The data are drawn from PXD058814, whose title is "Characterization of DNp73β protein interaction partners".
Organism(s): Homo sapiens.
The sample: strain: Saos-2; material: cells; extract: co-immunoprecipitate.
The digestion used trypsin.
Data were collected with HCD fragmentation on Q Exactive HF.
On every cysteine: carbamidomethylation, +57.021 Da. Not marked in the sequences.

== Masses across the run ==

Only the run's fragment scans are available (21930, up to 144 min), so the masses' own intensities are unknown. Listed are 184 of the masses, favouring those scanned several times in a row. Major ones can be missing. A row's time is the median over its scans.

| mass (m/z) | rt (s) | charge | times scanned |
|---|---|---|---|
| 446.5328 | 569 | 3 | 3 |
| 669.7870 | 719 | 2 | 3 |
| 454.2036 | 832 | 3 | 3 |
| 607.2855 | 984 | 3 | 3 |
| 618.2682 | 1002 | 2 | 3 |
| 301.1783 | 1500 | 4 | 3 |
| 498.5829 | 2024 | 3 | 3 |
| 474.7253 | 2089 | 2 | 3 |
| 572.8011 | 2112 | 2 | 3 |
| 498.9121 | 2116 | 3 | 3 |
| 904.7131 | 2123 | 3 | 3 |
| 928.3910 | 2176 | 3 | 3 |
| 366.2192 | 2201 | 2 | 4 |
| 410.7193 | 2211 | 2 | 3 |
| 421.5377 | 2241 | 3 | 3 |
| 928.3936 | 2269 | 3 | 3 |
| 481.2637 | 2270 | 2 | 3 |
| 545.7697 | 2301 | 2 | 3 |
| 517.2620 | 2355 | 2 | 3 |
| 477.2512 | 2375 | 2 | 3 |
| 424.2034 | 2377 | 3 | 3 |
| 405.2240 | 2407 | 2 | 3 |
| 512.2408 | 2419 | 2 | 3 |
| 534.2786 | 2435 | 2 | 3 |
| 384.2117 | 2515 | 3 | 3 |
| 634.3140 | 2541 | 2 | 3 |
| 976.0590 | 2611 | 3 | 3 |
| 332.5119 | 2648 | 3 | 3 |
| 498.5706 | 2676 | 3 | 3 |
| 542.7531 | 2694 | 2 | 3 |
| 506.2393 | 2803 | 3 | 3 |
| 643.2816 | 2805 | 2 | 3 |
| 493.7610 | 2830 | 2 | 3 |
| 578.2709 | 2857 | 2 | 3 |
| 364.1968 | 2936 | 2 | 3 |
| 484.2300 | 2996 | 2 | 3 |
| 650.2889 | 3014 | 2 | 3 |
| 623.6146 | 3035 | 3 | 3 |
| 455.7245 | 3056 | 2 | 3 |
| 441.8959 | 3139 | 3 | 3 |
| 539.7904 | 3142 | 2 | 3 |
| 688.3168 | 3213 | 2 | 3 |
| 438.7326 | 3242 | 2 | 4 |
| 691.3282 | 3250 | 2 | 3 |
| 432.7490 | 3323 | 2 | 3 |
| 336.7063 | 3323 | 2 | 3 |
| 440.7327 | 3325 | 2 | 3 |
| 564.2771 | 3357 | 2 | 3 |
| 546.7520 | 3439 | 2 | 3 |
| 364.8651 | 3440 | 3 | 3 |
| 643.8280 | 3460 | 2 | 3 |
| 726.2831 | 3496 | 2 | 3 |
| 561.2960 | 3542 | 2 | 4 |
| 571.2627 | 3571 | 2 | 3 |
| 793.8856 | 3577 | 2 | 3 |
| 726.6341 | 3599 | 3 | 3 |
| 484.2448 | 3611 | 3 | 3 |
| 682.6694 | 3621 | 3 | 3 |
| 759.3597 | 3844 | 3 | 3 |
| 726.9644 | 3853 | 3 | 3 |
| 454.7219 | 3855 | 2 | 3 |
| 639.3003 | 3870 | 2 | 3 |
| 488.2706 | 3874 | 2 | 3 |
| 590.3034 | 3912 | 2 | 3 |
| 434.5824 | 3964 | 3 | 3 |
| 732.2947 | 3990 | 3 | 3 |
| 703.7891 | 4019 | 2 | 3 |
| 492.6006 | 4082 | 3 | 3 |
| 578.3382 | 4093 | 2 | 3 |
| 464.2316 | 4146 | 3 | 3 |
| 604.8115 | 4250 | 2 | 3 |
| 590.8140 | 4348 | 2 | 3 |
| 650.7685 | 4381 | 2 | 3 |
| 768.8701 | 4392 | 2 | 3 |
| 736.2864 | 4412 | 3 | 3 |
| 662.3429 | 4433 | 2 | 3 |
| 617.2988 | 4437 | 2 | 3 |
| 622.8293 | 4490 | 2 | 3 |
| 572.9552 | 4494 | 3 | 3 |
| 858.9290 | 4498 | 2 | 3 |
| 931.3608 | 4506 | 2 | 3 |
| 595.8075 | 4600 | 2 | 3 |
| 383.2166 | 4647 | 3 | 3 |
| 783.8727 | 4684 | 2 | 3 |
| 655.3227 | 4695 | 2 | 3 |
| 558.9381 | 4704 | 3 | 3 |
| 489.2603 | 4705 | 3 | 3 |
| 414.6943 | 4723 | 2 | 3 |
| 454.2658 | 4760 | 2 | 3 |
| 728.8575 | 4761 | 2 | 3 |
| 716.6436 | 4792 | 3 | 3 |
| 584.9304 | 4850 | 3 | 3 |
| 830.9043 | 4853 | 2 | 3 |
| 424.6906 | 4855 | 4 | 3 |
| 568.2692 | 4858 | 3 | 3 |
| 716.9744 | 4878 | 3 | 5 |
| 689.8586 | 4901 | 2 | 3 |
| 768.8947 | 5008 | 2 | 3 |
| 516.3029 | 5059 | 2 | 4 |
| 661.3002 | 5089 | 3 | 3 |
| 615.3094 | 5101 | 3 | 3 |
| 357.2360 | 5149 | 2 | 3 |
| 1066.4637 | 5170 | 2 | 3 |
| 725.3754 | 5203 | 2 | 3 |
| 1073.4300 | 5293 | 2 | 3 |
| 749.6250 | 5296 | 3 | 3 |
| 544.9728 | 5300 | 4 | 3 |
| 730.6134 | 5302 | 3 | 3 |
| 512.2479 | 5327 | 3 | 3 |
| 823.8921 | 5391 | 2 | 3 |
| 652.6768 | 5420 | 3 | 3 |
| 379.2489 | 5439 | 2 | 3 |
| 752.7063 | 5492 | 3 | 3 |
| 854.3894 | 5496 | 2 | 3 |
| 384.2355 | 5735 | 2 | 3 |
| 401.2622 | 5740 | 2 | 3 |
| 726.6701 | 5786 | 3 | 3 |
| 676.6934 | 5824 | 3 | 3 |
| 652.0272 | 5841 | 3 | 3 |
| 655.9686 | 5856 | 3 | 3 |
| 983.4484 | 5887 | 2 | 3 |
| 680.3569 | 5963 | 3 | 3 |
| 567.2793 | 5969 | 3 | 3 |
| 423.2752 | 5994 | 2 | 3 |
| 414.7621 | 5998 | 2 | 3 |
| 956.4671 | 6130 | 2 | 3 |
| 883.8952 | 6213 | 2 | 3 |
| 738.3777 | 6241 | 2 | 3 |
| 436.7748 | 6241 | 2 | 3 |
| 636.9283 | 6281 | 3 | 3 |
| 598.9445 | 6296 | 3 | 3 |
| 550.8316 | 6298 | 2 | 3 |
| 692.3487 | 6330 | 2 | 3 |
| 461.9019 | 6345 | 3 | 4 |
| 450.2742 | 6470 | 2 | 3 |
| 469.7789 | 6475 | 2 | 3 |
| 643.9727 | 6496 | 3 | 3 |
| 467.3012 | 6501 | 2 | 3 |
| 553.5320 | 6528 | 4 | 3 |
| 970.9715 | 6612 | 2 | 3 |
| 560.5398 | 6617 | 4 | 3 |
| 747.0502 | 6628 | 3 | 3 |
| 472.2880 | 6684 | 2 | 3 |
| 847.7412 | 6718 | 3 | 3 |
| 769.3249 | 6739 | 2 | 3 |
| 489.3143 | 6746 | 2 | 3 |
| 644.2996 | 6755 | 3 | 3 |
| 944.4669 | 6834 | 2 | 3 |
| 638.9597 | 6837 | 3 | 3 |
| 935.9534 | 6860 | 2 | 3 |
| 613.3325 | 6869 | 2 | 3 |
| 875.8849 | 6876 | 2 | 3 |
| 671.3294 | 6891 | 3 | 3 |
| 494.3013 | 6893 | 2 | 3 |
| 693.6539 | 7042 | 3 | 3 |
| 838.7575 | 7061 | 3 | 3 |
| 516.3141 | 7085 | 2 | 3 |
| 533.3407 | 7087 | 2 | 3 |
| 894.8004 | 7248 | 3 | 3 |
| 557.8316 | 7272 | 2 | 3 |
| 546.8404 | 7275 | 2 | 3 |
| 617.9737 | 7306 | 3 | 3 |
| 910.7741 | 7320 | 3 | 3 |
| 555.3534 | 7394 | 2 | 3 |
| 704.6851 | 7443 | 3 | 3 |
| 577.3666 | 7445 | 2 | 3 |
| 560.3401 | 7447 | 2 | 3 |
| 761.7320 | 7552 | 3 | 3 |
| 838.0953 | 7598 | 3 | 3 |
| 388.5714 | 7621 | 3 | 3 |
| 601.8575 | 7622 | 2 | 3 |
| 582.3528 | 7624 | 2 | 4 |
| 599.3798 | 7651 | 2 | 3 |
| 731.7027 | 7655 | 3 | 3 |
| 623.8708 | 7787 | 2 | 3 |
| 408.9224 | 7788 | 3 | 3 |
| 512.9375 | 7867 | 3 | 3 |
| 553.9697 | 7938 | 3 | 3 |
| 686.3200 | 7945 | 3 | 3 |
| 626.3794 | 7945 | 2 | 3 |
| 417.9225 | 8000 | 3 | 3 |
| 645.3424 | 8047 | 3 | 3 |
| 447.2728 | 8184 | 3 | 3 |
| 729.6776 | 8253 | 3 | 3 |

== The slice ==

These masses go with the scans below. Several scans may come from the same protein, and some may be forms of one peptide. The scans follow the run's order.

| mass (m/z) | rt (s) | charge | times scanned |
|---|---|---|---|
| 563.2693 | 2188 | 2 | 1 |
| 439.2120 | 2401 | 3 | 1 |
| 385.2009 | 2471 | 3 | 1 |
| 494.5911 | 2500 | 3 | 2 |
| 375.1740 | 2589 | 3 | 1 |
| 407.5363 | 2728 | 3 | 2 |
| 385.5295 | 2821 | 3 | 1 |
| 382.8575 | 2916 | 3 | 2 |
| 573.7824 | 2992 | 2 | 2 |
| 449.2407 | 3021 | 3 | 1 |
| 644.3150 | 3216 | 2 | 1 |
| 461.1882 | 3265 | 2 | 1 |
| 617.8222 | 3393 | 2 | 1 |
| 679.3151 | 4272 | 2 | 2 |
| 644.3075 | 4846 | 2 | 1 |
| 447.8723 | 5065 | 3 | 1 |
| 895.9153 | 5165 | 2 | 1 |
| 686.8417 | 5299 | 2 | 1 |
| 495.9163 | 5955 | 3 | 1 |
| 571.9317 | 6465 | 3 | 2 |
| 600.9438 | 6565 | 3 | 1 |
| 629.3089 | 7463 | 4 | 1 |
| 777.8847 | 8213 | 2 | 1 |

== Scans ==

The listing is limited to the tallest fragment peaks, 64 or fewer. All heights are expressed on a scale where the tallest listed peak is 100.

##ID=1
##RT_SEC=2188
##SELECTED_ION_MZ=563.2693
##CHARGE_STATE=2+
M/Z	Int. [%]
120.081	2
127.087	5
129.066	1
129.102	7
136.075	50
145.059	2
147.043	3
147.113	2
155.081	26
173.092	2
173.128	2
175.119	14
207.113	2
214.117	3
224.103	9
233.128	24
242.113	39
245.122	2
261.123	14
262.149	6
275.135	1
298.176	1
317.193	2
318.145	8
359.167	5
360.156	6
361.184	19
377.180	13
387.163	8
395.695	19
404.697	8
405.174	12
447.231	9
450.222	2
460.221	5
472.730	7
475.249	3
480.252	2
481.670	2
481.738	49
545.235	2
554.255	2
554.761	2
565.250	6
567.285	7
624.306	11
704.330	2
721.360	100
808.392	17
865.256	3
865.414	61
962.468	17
Candidates, best first:
1) YPGSPGSYAAR (prob. 0.99)
Source protein: Glutaminyl-peptide cyclotransferase (QPCT, Q16769)
Fragment ions: 127.087 internal-PG-CO, 136.075 imm Y, 145.059 internal-GS, 155.081 internal-PG, 175.119 y1, 224.103 internal-PGS-H2O, 233.128 a2, 242.113 internal-PGS, 261.123 b2, 317.193 y3, 318.145 b3, 361.184 y7++, 377.180 a4, 387.163 b4-H2O, 395.695 y8-H2O++, 404.697 y8++, 405.174 b4, 472.730 y10-H2O++, 480.252 y4, 481.738 y10++, 554.761 precursor-NH3++, 567.285 y5, 624.306 y6, 704.330 y7-NH3, 721.360 y7, 808.392 y8, 865.414 y9, 962.468 y10

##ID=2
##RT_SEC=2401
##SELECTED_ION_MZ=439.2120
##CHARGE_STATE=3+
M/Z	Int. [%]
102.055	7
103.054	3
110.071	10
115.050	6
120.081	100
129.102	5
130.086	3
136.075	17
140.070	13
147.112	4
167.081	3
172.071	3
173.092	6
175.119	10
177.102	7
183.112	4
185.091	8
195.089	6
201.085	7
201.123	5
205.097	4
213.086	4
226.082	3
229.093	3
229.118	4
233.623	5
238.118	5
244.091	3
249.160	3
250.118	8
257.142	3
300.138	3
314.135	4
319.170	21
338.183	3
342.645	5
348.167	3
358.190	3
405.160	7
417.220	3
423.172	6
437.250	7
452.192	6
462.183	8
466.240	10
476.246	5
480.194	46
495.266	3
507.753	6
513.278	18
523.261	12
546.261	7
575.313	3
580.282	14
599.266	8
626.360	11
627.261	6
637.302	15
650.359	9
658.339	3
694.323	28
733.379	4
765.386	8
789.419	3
Candidates, best first:
1) GGNFSGRGGFGGSR with an M+3 precursor (prob. 0.95)
Source protein: Heterogeneous nuclear ribonucleoprotein A1 (HNRNPA1, P09651) (or a close relative)
Fragment ions: 115.050 b2, 120.081 imm F, 175.119 y1, 229.093 b3, 319.170 y3, 523.261 y5, 580.282 y6, 637.302 y7

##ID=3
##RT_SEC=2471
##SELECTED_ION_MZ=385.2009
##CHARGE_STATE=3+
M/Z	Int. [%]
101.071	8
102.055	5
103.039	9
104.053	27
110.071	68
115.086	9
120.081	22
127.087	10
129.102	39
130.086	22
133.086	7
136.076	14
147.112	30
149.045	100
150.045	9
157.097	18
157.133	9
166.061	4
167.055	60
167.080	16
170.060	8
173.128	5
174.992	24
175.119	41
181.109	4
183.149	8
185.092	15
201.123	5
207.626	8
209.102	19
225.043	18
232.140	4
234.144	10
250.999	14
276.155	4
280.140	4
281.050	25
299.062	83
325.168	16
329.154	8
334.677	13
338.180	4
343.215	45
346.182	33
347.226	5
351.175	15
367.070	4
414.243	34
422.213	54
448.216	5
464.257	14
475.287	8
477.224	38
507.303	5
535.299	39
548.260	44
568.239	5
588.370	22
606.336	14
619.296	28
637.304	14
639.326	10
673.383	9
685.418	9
Candidates, best first:
1) HAAAALAAMNGR (prob. 0.99)
Source protein: Cytotoxic granule associated RNA binding protein TIA1 (TIA1, P31483)
Fragment ions: 104.053 imm M, 110.071 imm H, 175.119 y1, 181.109 a2, 209.102 b2, 232.140 y2, 280.140 b3, 329.154 y3-NH3, 346.182 y3, 351.175 b4, 422.213 b5, 477.224 y4, 507.303 a6, 535.299 b6, 548.260 y5, 606.336 b7, 619.296 y6

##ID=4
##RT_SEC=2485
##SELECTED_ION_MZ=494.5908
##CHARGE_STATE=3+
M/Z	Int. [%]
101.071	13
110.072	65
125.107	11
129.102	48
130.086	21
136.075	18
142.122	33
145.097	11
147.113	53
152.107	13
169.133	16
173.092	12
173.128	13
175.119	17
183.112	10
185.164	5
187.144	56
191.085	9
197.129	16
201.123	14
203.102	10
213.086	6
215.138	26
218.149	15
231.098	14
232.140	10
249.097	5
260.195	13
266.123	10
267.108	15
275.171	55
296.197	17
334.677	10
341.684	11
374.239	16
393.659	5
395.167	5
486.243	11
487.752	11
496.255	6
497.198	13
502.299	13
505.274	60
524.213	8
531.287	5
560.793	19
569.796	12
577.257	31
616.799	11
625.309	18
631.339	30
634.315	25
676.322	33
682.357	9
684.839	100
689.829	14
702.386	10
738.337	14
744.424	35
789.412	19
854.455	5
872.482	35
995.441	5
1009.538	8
Candidates, best first:
1) LTEEQAKKTYDR (prob. 0.99)
Source protein: Disks large homolog 2 (DLG2, Q15700)
Fragment ions: 101.071 imm Q, 136.075 imm Y, 175.119 y1, 187.144 a2, 197.129 b2-H2O, 215.138 b2, 341.684 y5++, 505.274 y8++, 560.793 y9-H2O++, 569.796 y9++, 625.309 y10-H2O++, 634.315 y10++, 676.322 y11-NH3++, 682.357 y5, 684.839 y11++, 1009.538 y8

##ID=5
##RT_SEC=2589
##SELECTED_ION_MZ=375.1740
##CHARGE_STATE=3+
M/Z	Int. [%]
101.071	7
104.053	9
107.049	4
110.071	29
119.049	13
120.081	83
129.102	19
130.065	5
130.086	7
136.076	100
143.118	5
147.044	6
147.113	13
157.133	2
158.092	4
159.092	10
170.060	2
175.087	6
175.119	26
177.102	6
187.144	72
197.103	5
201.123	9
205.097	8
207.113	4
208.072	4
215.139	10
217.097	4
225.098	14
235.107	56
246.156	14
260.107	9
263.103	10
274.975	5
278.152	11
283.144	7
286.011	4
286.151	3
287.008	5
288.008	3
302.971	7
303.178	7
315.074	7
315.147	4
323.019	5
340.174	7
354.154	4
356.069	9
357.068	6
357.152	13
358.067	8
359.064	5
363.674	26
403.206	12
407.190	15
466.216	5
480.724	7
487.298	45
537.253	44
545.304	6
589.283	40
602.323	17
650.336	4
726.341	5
Candidates, best first:
1) YFSHWNNR (prob. 0.99)
Source protein: Glutaminyl-peptide cyclotransferase (QPCT, Q16769)
Fragment ions: 110.071 imm H, 120.081 imm F, 136.076 imm Y, 158.092 y1-NH3, 159.092 imm W, 175.119 y1, 283.144 a2, 363.674 y5++, 403.206 y3, 407.190 y6++, 480.724 y7++, 589.283 y4, 726.341 y5

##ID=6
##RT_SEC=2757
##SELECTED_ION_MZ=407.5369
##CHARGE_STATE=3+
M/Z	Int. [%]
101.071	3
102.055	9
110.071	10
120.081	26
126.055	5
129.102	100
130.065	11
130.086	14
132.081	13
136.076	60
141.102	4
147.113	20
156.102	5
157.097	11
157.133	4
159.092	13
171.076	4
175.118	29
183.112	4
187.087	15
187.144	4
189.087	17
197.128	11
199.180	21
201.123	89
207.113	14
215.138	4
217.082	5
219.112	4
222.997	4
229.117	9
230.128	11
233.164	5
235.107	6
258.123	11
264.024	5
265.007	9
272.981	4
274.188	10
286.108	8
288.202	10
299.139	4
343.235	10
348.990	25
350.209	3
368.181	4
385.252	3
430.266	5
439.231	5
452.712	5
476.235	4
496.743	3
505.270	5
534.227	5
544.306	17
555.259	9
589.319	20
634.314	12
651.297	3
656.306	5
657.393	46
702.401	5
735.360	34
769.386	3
Candidates, best first:
1) DIAWTEDSKR (prob. 0.95)
Source protein: WD repeat-containing protein 1 (WDR1, O75083)
Fragment ions: 102.055 imm E, 159.092 imm W, 175.118 y1, 201.123 a2, 229.117 b2, 368.181 y6++, 452.712 y7-NH3++, 496.743 y8++, 505.270 y4, 634.314 y5, 735.360 y6

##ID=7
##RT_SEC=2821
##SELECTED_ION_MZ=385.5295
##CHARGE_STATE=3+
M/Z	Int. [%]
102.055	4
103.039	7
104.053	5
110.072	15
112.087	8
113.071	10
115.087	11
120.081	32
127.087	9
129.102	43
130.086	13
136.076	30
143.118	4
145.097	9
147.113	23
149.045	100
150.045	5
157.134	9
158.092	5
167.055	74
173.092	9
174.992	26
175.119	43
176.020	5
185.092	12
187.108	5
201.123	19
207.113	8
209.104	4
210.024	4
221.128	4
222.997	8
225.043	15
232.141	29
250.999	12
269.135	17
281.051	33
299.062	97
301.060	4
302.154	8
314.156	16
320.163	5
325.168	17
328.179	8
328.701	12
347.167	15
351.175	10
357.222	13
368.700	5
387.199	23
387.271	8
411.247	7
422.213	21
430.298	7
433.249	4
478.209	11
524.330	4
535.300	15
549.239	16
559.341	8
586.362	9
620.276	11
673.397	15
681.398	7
Relative to scan 3, this peptide measures about 0.99 Da heavier. Recurring here: scan 3's b2, b4, b5, b6, y1 and y2. Shifted by that mass: scan 3's y3 to 347.167, y4 to 478.209, y5 to 549.239, y6 to 620.276.
Candidates, best first:
1) HAAAALAAMN(+0.98)GR (prob. 0.99)
Source protein: Cytotoxic granule associated RNA binding protein TIA1 (TIA1, P31483)
Fragment ions: 104.053 imm M, 110.072 imm H, 112.087 imm R-NH3, 158.092 y1-NH3, 175.119 y1, 209.104 b2, 232.141 y2, 347.167 y3, 351.175 b4, 422.213 b5, 478.209 y4, 535.300 b6, 549.239 y5, 620.276 y6

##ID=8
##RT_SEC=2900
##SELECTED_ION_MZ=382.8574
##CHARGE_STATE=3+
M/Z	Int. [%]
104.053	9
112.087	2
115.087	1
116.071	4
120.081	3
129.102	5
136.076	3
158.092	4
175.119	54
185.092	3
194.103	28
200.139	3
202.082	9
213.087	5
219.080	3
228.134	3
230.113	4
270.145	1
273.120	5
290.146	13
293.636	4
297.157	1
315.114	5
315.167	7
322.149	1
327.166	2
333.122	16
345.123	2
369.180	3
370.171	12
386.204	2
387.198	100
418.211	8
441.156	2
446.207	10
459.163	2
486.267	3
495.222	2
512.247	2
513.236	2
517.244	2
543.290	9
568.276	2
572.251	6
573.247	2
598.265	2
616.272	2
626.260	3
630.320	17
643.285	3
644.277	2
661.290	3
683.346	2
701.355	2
Candidates, best first:
1) MSNLASGVPDR (prob. 0.99)
Fragment ions: 104.053 imm M, 112.087 imm R-NH3, 158.092 y1-NH3, 175.119 y1, 185.092 internal-PD-CO, 194.103 y3++, 200.139 internal-NL-CO, 202.082 internal-SN, 213.087 internal-PD, 219.080 b2, 228.134 internal-NL, 273.120 y2-NH3, 290.146 y2, 297.157 internal-SNL-H2O, 315.114 b3-H2O, 315.167 internal-SNL, 333.122 b3, 369.180 internal-GVPD, 370.171 y3-NH3, 386.204 internal-SNLA, 387.198 y3, 418.211 a4, 446.207 b4, 486.267 y4, 517.244 b5, 543.290 y5, 630.320 y6, 643.285 b7-H2O, 644.277 b7-NH3, 683.346 y7-H2O, 701.355 y7

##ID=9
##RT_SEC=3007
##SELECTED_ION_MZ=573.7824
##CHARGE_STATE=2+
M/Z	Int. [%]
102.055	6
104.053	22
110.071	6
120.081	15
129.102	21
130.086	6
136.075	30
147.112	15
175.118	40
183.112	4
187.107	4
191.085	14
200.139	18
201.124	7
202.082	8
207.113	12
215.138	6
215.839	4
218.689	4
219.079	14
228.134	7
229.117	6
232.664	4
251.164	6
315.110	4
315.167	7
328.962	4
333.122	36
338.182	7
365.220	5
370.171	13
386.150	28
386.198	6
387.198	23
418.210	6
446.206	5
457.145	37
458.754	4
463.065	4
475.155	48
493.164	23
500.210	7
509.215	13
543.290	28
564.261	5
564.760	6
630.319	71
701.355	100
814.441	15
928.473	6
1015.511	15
Same neutral mass as scan 8, in a different charge state, but 2 min later. Recurring here: that scan's b2, b3, b4, y1, y3, y5, y6 and y7.
Candidates, best first:
1) MSNLASGVPDR (prob. 0.99)
Fragment ions: 104.053 imm M, 175.118 y1, 191.085 a2, 200.139 internal-NL-CO, 202.082 internal-SN, 219.079 b2, 228.134 internal-NL, 315.110 b3-H2O, 315.167 internal-SNL, 333.122 b3, 370.171 y3-NH3, 387.198 y3, 418.210 a4, 446.206 b4, 500.210 b5-NH3, 543.290 y5, 630.319 y6, 701.355 y7, 814.441 y8, 928.473 y9, 1015.511 y10

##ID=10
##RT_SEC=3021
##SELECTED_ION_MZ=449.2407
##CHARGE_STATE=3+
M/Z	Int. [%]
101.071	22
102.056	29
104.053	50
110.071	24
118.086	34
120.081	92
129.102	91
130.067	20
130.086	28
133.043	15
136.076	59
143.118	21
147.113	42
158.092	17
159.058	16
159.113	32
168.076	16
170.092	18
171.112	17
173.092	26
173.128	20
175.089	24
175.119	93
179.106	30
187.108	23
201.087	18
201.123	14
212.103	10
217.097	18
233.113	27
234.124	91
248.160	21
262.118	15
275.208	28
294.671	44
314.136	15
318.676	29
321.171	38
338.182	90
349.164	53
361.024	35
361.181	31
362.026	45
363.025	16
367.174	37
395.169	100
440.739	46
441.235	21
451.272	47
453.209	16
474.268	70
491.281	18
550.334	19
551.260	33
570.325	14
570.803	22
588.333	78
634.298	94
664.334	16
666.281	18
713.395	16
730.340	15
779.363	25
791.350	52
Candidates, best first: unknown

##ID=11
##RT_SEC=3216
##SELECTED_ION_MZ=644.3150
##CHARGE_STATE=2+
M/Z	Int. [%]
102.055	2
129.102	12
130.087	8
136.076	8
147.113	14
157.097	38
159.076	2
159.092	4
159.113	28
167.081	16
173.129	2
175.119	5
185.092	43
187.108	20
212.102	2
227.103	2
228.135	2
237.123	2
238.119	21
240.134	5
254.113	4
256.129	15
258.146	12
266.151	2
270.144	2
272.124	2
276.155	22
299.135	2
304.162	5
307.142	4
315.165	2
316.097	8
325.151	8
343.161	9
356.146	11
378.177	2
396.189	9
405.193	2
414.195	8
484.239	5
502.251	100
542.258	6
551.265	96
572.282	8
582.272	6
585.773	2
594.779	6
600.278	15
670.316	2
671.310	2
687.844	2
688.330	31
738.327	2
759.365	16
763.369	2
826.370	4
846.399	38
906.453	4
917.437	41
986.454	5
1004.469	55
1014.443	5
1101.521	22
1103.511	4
Candidates, best first:
1) VSPSASAWPEEK (prob. 0.99)
Source protein: Glutaminyl-peptide cyclotransferase (QPCT, Q16769)
Fragment ions: 102.055 imm E, 129.102 y1-H2O, 130.087 y1-NH3, 147.113 y1, 157.097 internal-SP-CO, 159.076 internal-SA, 159.092 imm W, 159.113 a2, 167.081 internal-SP-H2O, 185.092 internal-SP, 187.108 b2, 227.103 internal-PE, 238.119 internal-PSA-H2O, 254.113 internal-SPS-H2O, 256.129 internal-PSA, 258.146 y2-H2O, 266.151 b3-H2O, 272.124 internal-SPS, 276.155 y2, 343.161 internal-SPSA, 356.146 internal-PEE, 484.239 y4-H2O, 502.251 y4, 542.258 y10-H2O++, 551.265 y10++, 585.773 y11-H2O++, 594.779 y11++, 600.278 internal-PSASAW, 670.316 y5-H2O, 671.310 y5-NH3, 688.330 y5, 759.365 y6, 846.399 y7, 917.437 y8, 986.454 y9-H2O, 1004.469 y9, 1101.521 y10

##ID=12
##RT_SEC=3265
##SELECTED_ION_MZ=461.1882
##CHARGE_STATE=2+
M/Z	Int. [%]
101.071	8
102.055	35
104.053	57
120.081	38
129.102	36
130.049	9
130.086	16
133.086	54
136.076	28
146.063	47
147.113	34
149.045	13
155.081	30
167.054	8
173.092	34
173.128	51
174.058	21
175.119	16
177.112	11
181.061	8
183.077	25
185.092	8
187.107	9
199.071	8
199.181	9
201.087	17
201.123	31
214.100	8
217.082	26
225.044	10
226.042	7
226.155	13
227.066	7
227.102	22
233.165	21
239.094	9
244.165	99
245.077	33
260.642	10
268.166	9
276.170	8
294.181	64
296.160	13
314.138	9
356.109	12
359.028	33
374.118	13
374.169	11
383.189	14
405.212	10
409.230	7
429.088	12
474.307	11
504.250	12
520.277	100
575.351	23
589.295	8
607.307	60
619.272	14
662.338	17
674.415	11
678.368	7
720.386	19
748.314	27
Candidates, best first:
1) (+42.01)-MEDEMPK (prob. 0.99)
Source protein: Cytotoxic granule associated RNA binding protein TIA1 (TIA1, P31483)
Fragment ions: 102.055 imm E, 104.053 imm M, 129.102 y1-H2O, 130.086 y1-NH3, 146.063 a1, 147.113 y1, 174.058 b1, 226.155 y2-H2O, 244.165 y2, 356.109 internal-EDE-H2O, 374.118 internal-EDE, 504.250 y4, 619.272 y5, 748.314 y6

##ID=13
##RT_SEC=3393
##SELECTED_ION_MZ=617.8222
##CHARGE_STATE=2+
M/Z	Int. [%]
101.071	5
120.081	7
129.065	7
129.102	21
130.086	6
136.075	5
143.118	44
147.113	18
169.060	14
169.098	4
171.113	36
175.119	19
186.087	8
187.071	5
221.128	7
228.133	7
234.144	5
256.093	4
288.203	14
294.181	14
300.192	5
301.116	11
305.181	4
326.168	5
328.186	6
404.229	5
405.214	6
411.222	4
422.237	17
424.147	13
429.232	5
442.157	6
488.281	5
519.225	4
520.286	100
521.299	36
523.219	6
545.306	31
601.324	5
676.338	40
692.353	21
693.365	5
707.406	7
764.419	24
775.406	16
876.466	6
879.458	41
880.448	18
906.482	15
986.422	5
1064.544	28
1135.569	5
Candidates, best first:
1) VAGQDGSVVQFK (prob. 0.99)
Source protein: Small ubiquitin-related modifier 2 (SUMO2, P61956) (or a close relative)
Fragment ions: 101.071 imm Q, 120.081 imm F, 129.102 y1-H2O, 130.086 y1-NH3, 143.118 a2, 147.113 y1, 171.113 b2, 228.133 b3, 294.181 y2, 301.116 internal-GQD, 404.229 y3-H2O, 405.214 y3-NH3, 422.237 y3, 521.299 y4, 707.406 y6, 764.419 y7, 879.458 y8, 1064.544 y10, 1135.569 y11

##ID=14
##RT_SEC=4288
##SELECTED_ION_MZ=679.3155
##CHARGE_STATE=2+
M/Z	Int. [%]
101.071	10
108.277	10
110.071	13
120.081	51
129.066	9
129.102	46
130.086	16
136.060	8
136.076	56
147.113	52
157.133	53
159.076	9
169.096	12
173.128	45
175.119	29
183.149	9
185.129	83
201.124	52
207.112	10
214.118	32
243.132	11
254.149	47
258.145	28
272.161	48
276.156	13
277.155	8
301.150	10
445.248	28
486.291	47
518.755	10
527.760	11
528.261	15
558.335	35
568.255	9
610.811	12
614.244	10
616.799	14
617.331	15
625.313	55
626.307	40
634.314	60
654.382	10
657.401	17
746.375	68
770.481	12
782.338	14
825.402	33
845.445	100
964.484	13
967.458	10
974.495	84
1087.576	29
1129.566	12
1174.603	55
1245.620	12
Candidates, best first: unknown

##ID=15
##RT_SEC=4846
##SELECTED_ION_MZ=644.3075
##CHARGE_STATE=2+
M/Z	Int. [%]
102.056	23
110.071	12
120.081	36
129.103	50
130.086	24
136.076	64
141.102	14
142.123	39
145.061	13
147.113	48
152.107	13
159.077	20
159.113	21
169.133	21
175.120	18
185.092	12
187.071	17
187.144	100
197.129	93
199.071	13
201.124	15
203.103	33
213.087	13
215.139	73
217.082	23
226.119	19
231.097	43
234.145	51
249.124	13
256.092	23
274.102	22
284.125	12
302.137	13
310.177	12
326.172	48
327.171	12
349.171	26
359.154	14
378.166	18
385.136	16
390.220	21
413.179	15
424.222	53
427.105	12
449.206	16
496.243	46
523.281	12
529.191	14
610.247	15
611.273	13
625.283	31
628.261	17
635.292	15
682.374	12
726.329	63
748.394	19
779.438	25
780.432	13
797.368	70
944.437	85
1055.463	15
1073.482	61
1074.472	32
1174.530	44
Candidates, best first:
1) TELMVSMGYTR (prob. 0.90)
Source protein: Serine/threonine-protein kinase MARK2 (MARK2, Q7KZI7)
Fragment ions: 102.056 imm E, 136.076 imm Y, 175.120 y1, 203.103 a2, 213.087 b2-H2O, 231.097 b2, 326.172 b3-H2O, 496.243 y4, 635.292 precursor-H2O++, 944.437 y8

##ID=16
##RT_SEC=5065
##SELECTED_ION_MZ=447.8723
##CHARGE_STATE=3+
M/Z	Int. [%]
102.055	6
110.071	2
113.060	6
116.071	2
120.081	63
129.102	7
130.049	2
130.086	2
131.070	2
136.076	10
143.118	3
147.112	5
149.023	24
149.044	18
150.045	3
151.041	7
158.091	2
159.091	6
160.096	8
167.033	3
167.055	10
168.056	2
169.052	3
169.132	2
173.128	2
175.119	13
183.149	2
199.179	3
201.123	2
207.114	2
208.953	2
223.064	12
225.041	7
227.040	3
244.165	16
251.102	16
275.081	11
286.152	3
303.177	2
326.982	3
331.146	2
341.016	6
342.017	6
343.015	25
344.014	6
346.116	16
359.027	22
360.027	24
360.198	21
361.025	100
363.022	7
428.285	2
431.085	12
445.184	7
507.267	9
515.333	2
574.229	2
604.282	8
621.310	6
Candidates, best first:
1) NCAVEFNFGQR (prob. 0.99)
Source protein: Heterogeneous nuclear ribonucleoprotein U-like protein 1 (HNRNPUL1, Q9BUJ2)
Fragment ions: 102.055 imm E, 120.081 imm F, 158.091 y1-NH3, 175.119 y1, 275.081 b2, 286.152 y2-NH3, 303.177 y2, 346.116 b3, 360.198 y3, 445.184 b4, 507.267 y4, 574.229 b5, 604.282 y5-NH3, 621.310 y5

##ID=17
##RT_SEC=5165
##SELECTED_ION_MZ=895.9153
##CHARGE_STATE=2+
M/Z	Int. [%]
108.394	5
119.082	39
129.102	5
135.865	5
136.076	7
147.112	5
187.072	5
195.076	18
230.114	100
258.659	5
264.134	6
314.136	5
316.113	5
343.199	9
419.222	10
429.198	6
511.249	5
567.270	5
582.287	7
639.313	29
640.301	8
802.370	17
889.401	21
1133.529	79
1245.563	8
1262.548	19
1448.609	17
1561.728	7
Candidates, best first:
1) TQLGEEPFSYGYGGTGK (prob. 0.99)
Source protein: Heterogeneous nuclear ribonucleoprotein U-like protein 1 (HNRNPUL1, Q9BUJ2)
Fragment ions: 129.102 y1-H2O, 136.076 imm Y, 147.112 y1, 187.072 internal-GE, 230.114 b2, 316.113 internal-GEE, 343.199 b3, 419.222 y5, 429.198 internal-LGEE, 511.249 b5-H2O, 567.270 y11++, 582.287 y6, 639.313 y7, 640.301 b6-H2O, 802.370 y8, 889.401 y9, 1133.529 y11, 1245.563 y12-NH3, 1262.548 y12, 1448.609 y14, 1561.728 y15

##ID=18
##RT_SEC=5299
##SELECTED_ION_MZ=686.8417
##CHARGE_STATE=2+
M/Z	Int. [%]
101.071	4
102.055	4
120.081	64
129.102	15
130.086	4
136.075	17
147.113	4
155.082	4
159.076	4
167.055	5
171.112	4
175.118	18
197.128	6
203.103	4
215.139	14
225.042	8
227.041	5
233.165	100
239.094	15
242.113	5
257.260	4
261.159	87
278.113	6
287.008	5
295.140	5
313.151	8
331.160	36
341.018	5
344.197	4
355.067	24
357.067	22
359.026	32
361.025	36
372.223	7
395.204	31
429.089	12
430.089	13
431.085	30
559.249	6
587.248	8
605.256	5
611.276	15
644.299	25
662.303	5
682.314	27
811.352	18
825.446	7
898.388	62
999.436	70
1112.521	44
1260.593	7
Candidates, best first:
1) LFLTSEATDYGR (prob. 0.99)
Source protein: Reticulocalbin-2 (RCN2, Q14257)
Fragment ions: 102.055 imm E, 120.081 imm F, 136.075 imm Y, 175.118 y1, 197.128 internal-LT-H2O, 215.139 internal-LT, 233.165 a2, 261.159 b2, 395.204 y3, 611.276 y5, 682.314 y6, 811.352 y7, 898.388 y8, 999.436 y9, 1112.521 y10

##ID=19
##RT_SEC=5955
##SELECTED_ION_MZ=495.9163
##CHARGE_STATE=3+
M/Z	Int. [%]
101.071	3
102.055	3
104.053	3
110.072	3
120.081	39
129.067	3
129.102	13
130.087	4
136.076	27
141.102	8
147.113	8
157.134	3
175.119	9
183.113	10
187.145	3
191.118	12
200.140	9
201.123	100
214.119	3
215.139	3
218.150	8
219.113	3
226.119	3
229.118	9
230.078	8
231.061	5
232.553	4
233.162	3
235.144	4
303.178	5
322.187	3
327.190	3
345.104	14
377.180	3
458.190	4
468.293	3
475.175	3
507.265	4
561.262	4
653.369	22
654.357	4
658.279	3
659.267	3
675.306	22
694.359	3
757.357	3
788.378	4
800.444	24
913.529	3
Candidates, best first:
1) DLDDNLFGQHLAK (prob. 0.99)
Source protein: Torsin-1A (TOR1A, O14656)
Fragment ions: 101.071 imm Q, 110.072 imm H, 120.081 imm F, 129.102 y1-H2O, 130.087 y1-NH3, 147.113 y1, 200.140 y2-H2O, 201.123 a2, 218.150 y2, 229.118 b2, 230.078 internal-DN, 231.061 internal-DD, 322.187 internal-HLA, 327.190 y6++, 345.104 internal-DDN, 458.190 internal-LDDN, 468.293 y4, 653.369 y6, 800.444 y7, 913.529 y8

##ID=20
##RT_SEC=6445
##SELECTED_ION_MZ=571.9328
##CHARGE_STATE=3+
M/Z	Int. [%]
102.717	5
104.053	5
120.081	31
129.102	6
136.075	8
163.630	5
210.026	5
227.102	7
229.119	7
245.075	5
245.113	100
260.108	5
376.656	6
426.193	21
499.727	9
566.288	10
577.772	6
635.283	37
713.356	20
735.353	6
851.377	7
Candidates, best first:
1) SQDHFHVFVGDLSPE (prob. 0.90)
Source protein: Cytotoxic granule associated RNA binding protein TIA1 (TIA1, P31483)
Fragment ions: 120.081 imm F, 227.102 y2-H2O, 229.119 internal-DL, 245.113 y2, 376.656 b6++, 426.193 b7++, 499.727 b8++, 577.772 b10++, 635.283 b11++, 851.377 b7

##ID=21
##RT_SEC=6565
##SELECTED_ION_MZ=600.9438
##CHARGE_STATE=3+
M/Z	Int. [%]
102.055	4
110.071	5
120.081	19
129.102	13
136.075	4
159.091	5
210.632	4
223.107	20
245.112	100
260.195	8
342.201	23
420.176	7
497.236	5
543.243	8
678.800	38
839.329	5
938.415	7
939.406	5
Candidates, best first:
1) DTSNHFHVFVGDLSPE (prob. 0.90)
Source protein: Nucleolysin TIAR (TIAL1, Q01085)
Fragment ions: 102.055 imm E, 110.071 imm H, 120.081 imm F, 245.112 y2, 420.176 b7++, 543.243 b9++, 678.800 b12++, 839.329 b7, 938.415 b8

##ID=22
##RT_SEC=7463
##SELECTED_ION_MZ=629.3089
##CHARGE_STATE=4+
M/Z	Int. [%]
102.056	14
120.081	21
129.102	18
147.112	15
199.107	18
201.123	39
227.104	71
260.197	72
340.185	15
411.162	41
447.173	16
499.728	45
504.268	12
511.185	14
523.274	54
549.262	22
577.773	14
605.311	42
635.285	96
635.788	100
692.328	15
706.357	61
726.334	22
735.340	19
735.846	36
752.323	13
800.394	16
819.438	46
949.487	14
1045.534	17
Compared with scan 20, this peptide measures about 800.43 Da heavier. Shared peaks include scan 20's b8++, b10++ and b11++. Shifted by that mass: that scan's y2 to 1045.534 (y9 here).
Candidates, best first:
1) SQDHFHVFVGDLSPEITTEDIK (prob. 0.99)
Source protein: Cytotoxic granule associated RNA binding protein TIA1 (TIA1, P31483)
Fragment ions: 102.056 imm E, 120.081 imm F, 129.102 y1-H2O, 147.112 y1, 199.107 internal-PE-CO, 201.123 internal-LS, 227.104 internal-PE, 260.197 y2, 340.185 internal-PEI, 447.173 internal-TTED, 499.728 b8++, 504.268 y4, 523.274 y9++, 549.262 b9++, 577.773 b10++, 605.311 y5, 635.285 b11++, 635.788 b11++ M+1, 706.357 y6, 726.334 b13-H2O++, 735.340 b13++, 752.323 b6, 819.438 y7, 1045.534 y9

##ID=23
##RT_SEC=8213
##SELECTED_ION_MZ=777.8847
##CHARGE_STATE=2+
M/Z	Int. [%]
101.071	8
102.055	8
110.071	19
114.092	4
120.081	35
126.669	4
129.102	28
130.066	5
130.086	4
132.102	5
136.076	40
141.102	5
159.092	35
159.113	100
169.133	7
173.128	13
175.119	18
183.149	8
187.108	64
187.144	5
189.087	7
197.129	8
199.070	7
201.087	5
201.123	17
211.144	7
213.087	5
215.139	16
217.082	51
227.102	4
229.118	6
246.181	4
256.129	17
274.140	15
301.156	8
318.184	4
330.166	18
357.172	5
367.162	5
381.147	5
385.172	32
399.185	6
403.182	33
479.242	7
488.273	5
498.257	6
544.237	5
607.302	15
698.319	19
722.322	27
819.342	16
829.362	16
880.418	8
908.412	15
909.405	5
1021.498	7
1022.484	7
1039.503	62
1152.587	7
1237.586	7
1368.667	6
Candidates, best first:
1) SVSELPIMHQDWL (prob. 0.99)
Fragment ions: 101.071 imm Q, 102.055 imm E, 110.071 imm H, 114.092 y1-H2O, 132.102 y1, 159.092 imm W, 159.113 a2, 183.149 internal-LP-CO, 187.108 b2, 189.087 internal-SE-CO, 199.070 internal-SE-H2O, 211.144 internal-LP, 217.082 internal-SE, 256.129 b3-H2O, 274.140 b3, 318.184 y2, 330.166 internal-SEL, 385.172 b4-H2O, 403.182 b4, 479.242 internal-PIMH, 498.257 b5-H2O, 544.237 y4-NH3, 607.302 internal-PIMHQ, 698.319 y5, 829.362 y6, 1021.498 y8-H2O, 1022.484 y8-NH3, 1039.503 y8, 1152.587 y9, 1237.586 b11, 1368.667 y11

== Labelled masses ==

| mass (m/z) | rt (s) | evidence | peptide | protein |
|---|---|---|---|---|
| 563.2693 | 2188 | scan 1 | YPGSPGSYAAR | QPCT |
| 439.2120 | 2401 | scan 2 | GGNFSGRGGFGGSR with an M+3 precursor | HNRNPA1 (or a close relative) |
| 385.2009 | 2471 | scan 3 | HAAAALAAMNGR | TIA1 |
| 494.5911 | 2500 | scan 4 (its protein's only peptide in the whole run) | LTEEQAKKTYDR | DLG2 (rests on one peptide) |
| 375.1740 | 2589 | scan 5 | YFSHWNNR | QPCT |
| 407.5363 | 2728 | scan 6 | DIAWTEDSKR | WDR1 |
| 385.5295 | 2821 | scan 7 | HAAAALAAMN(+0.98)GR | TIA1 |
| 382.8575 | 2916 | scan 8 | MSNLASGVPDR | - |
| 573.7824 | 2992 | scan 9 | MSNLASGVPDR | - |
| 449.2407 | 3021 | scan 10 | unknown | - |
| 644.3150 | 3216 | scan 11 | VSPSASAWPEEK | QPCT |
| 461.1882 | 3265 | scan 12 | (+42.01)-MEDEMPK | TIA1 |
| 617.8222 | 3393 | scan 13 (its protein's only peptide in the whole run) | VAGQDGSVVQFK | SUMO2 (or a close relative) (rests on one peptide) |
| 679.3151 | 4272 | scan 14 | unknown | - |
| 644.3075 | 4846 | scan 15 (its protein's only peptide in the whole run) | TELMVSMGYTR | MARK2 (rests on one peptide) |
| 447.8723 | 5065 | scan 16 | NCAVEFNFGQR | HNRNPUL1 |
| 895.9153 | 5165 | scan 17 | TQLGEEPFSYGYGGTGK | HNRNPUL1 |
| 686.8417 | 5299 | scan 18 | LFLTSEATDYGR | RCN2 |
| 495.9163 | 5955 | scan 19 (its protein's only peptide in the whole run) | DLDDNLFGQHLAK | TOR1A (rests on one peptide) |
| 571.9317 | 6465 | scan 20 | SQDHFHVFVGDLSPE | TIA1 |
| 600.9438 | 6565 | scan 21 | DTSNHFHVFVGDLSPE | TIAL1 |
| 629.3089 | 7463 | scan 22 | SQDHFHVFVGDLSPEITTEDIK | TIA1 |
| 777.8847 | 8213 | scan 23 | SVSELPIMHQDWL | - |

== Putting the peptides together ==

- Scans 1, 5 and 11: 3 peptides of Glutaminyl-peptide cyclotransferase (QPCT, Q16769). These scans cover residues 29-40, 78-88 and 145-152 of its 361 residues.
- Scans 3, 7, 12, 20 and 22: 4 peptides of Cytotoxic granule associated RNA binding protein TIA1 (TIA1, P31483). These scans cover residues 1-7, 58-69 and 102-123 of its 386 residues.
- Scans 16 and 17: 2 peptides of Heterogeneous nuclear ribonucleoprotein U-like protein 1 (HNRNPUL1, Q9BUJ2). These scans cover residues 293-309 and 376-386 of its 856 residues.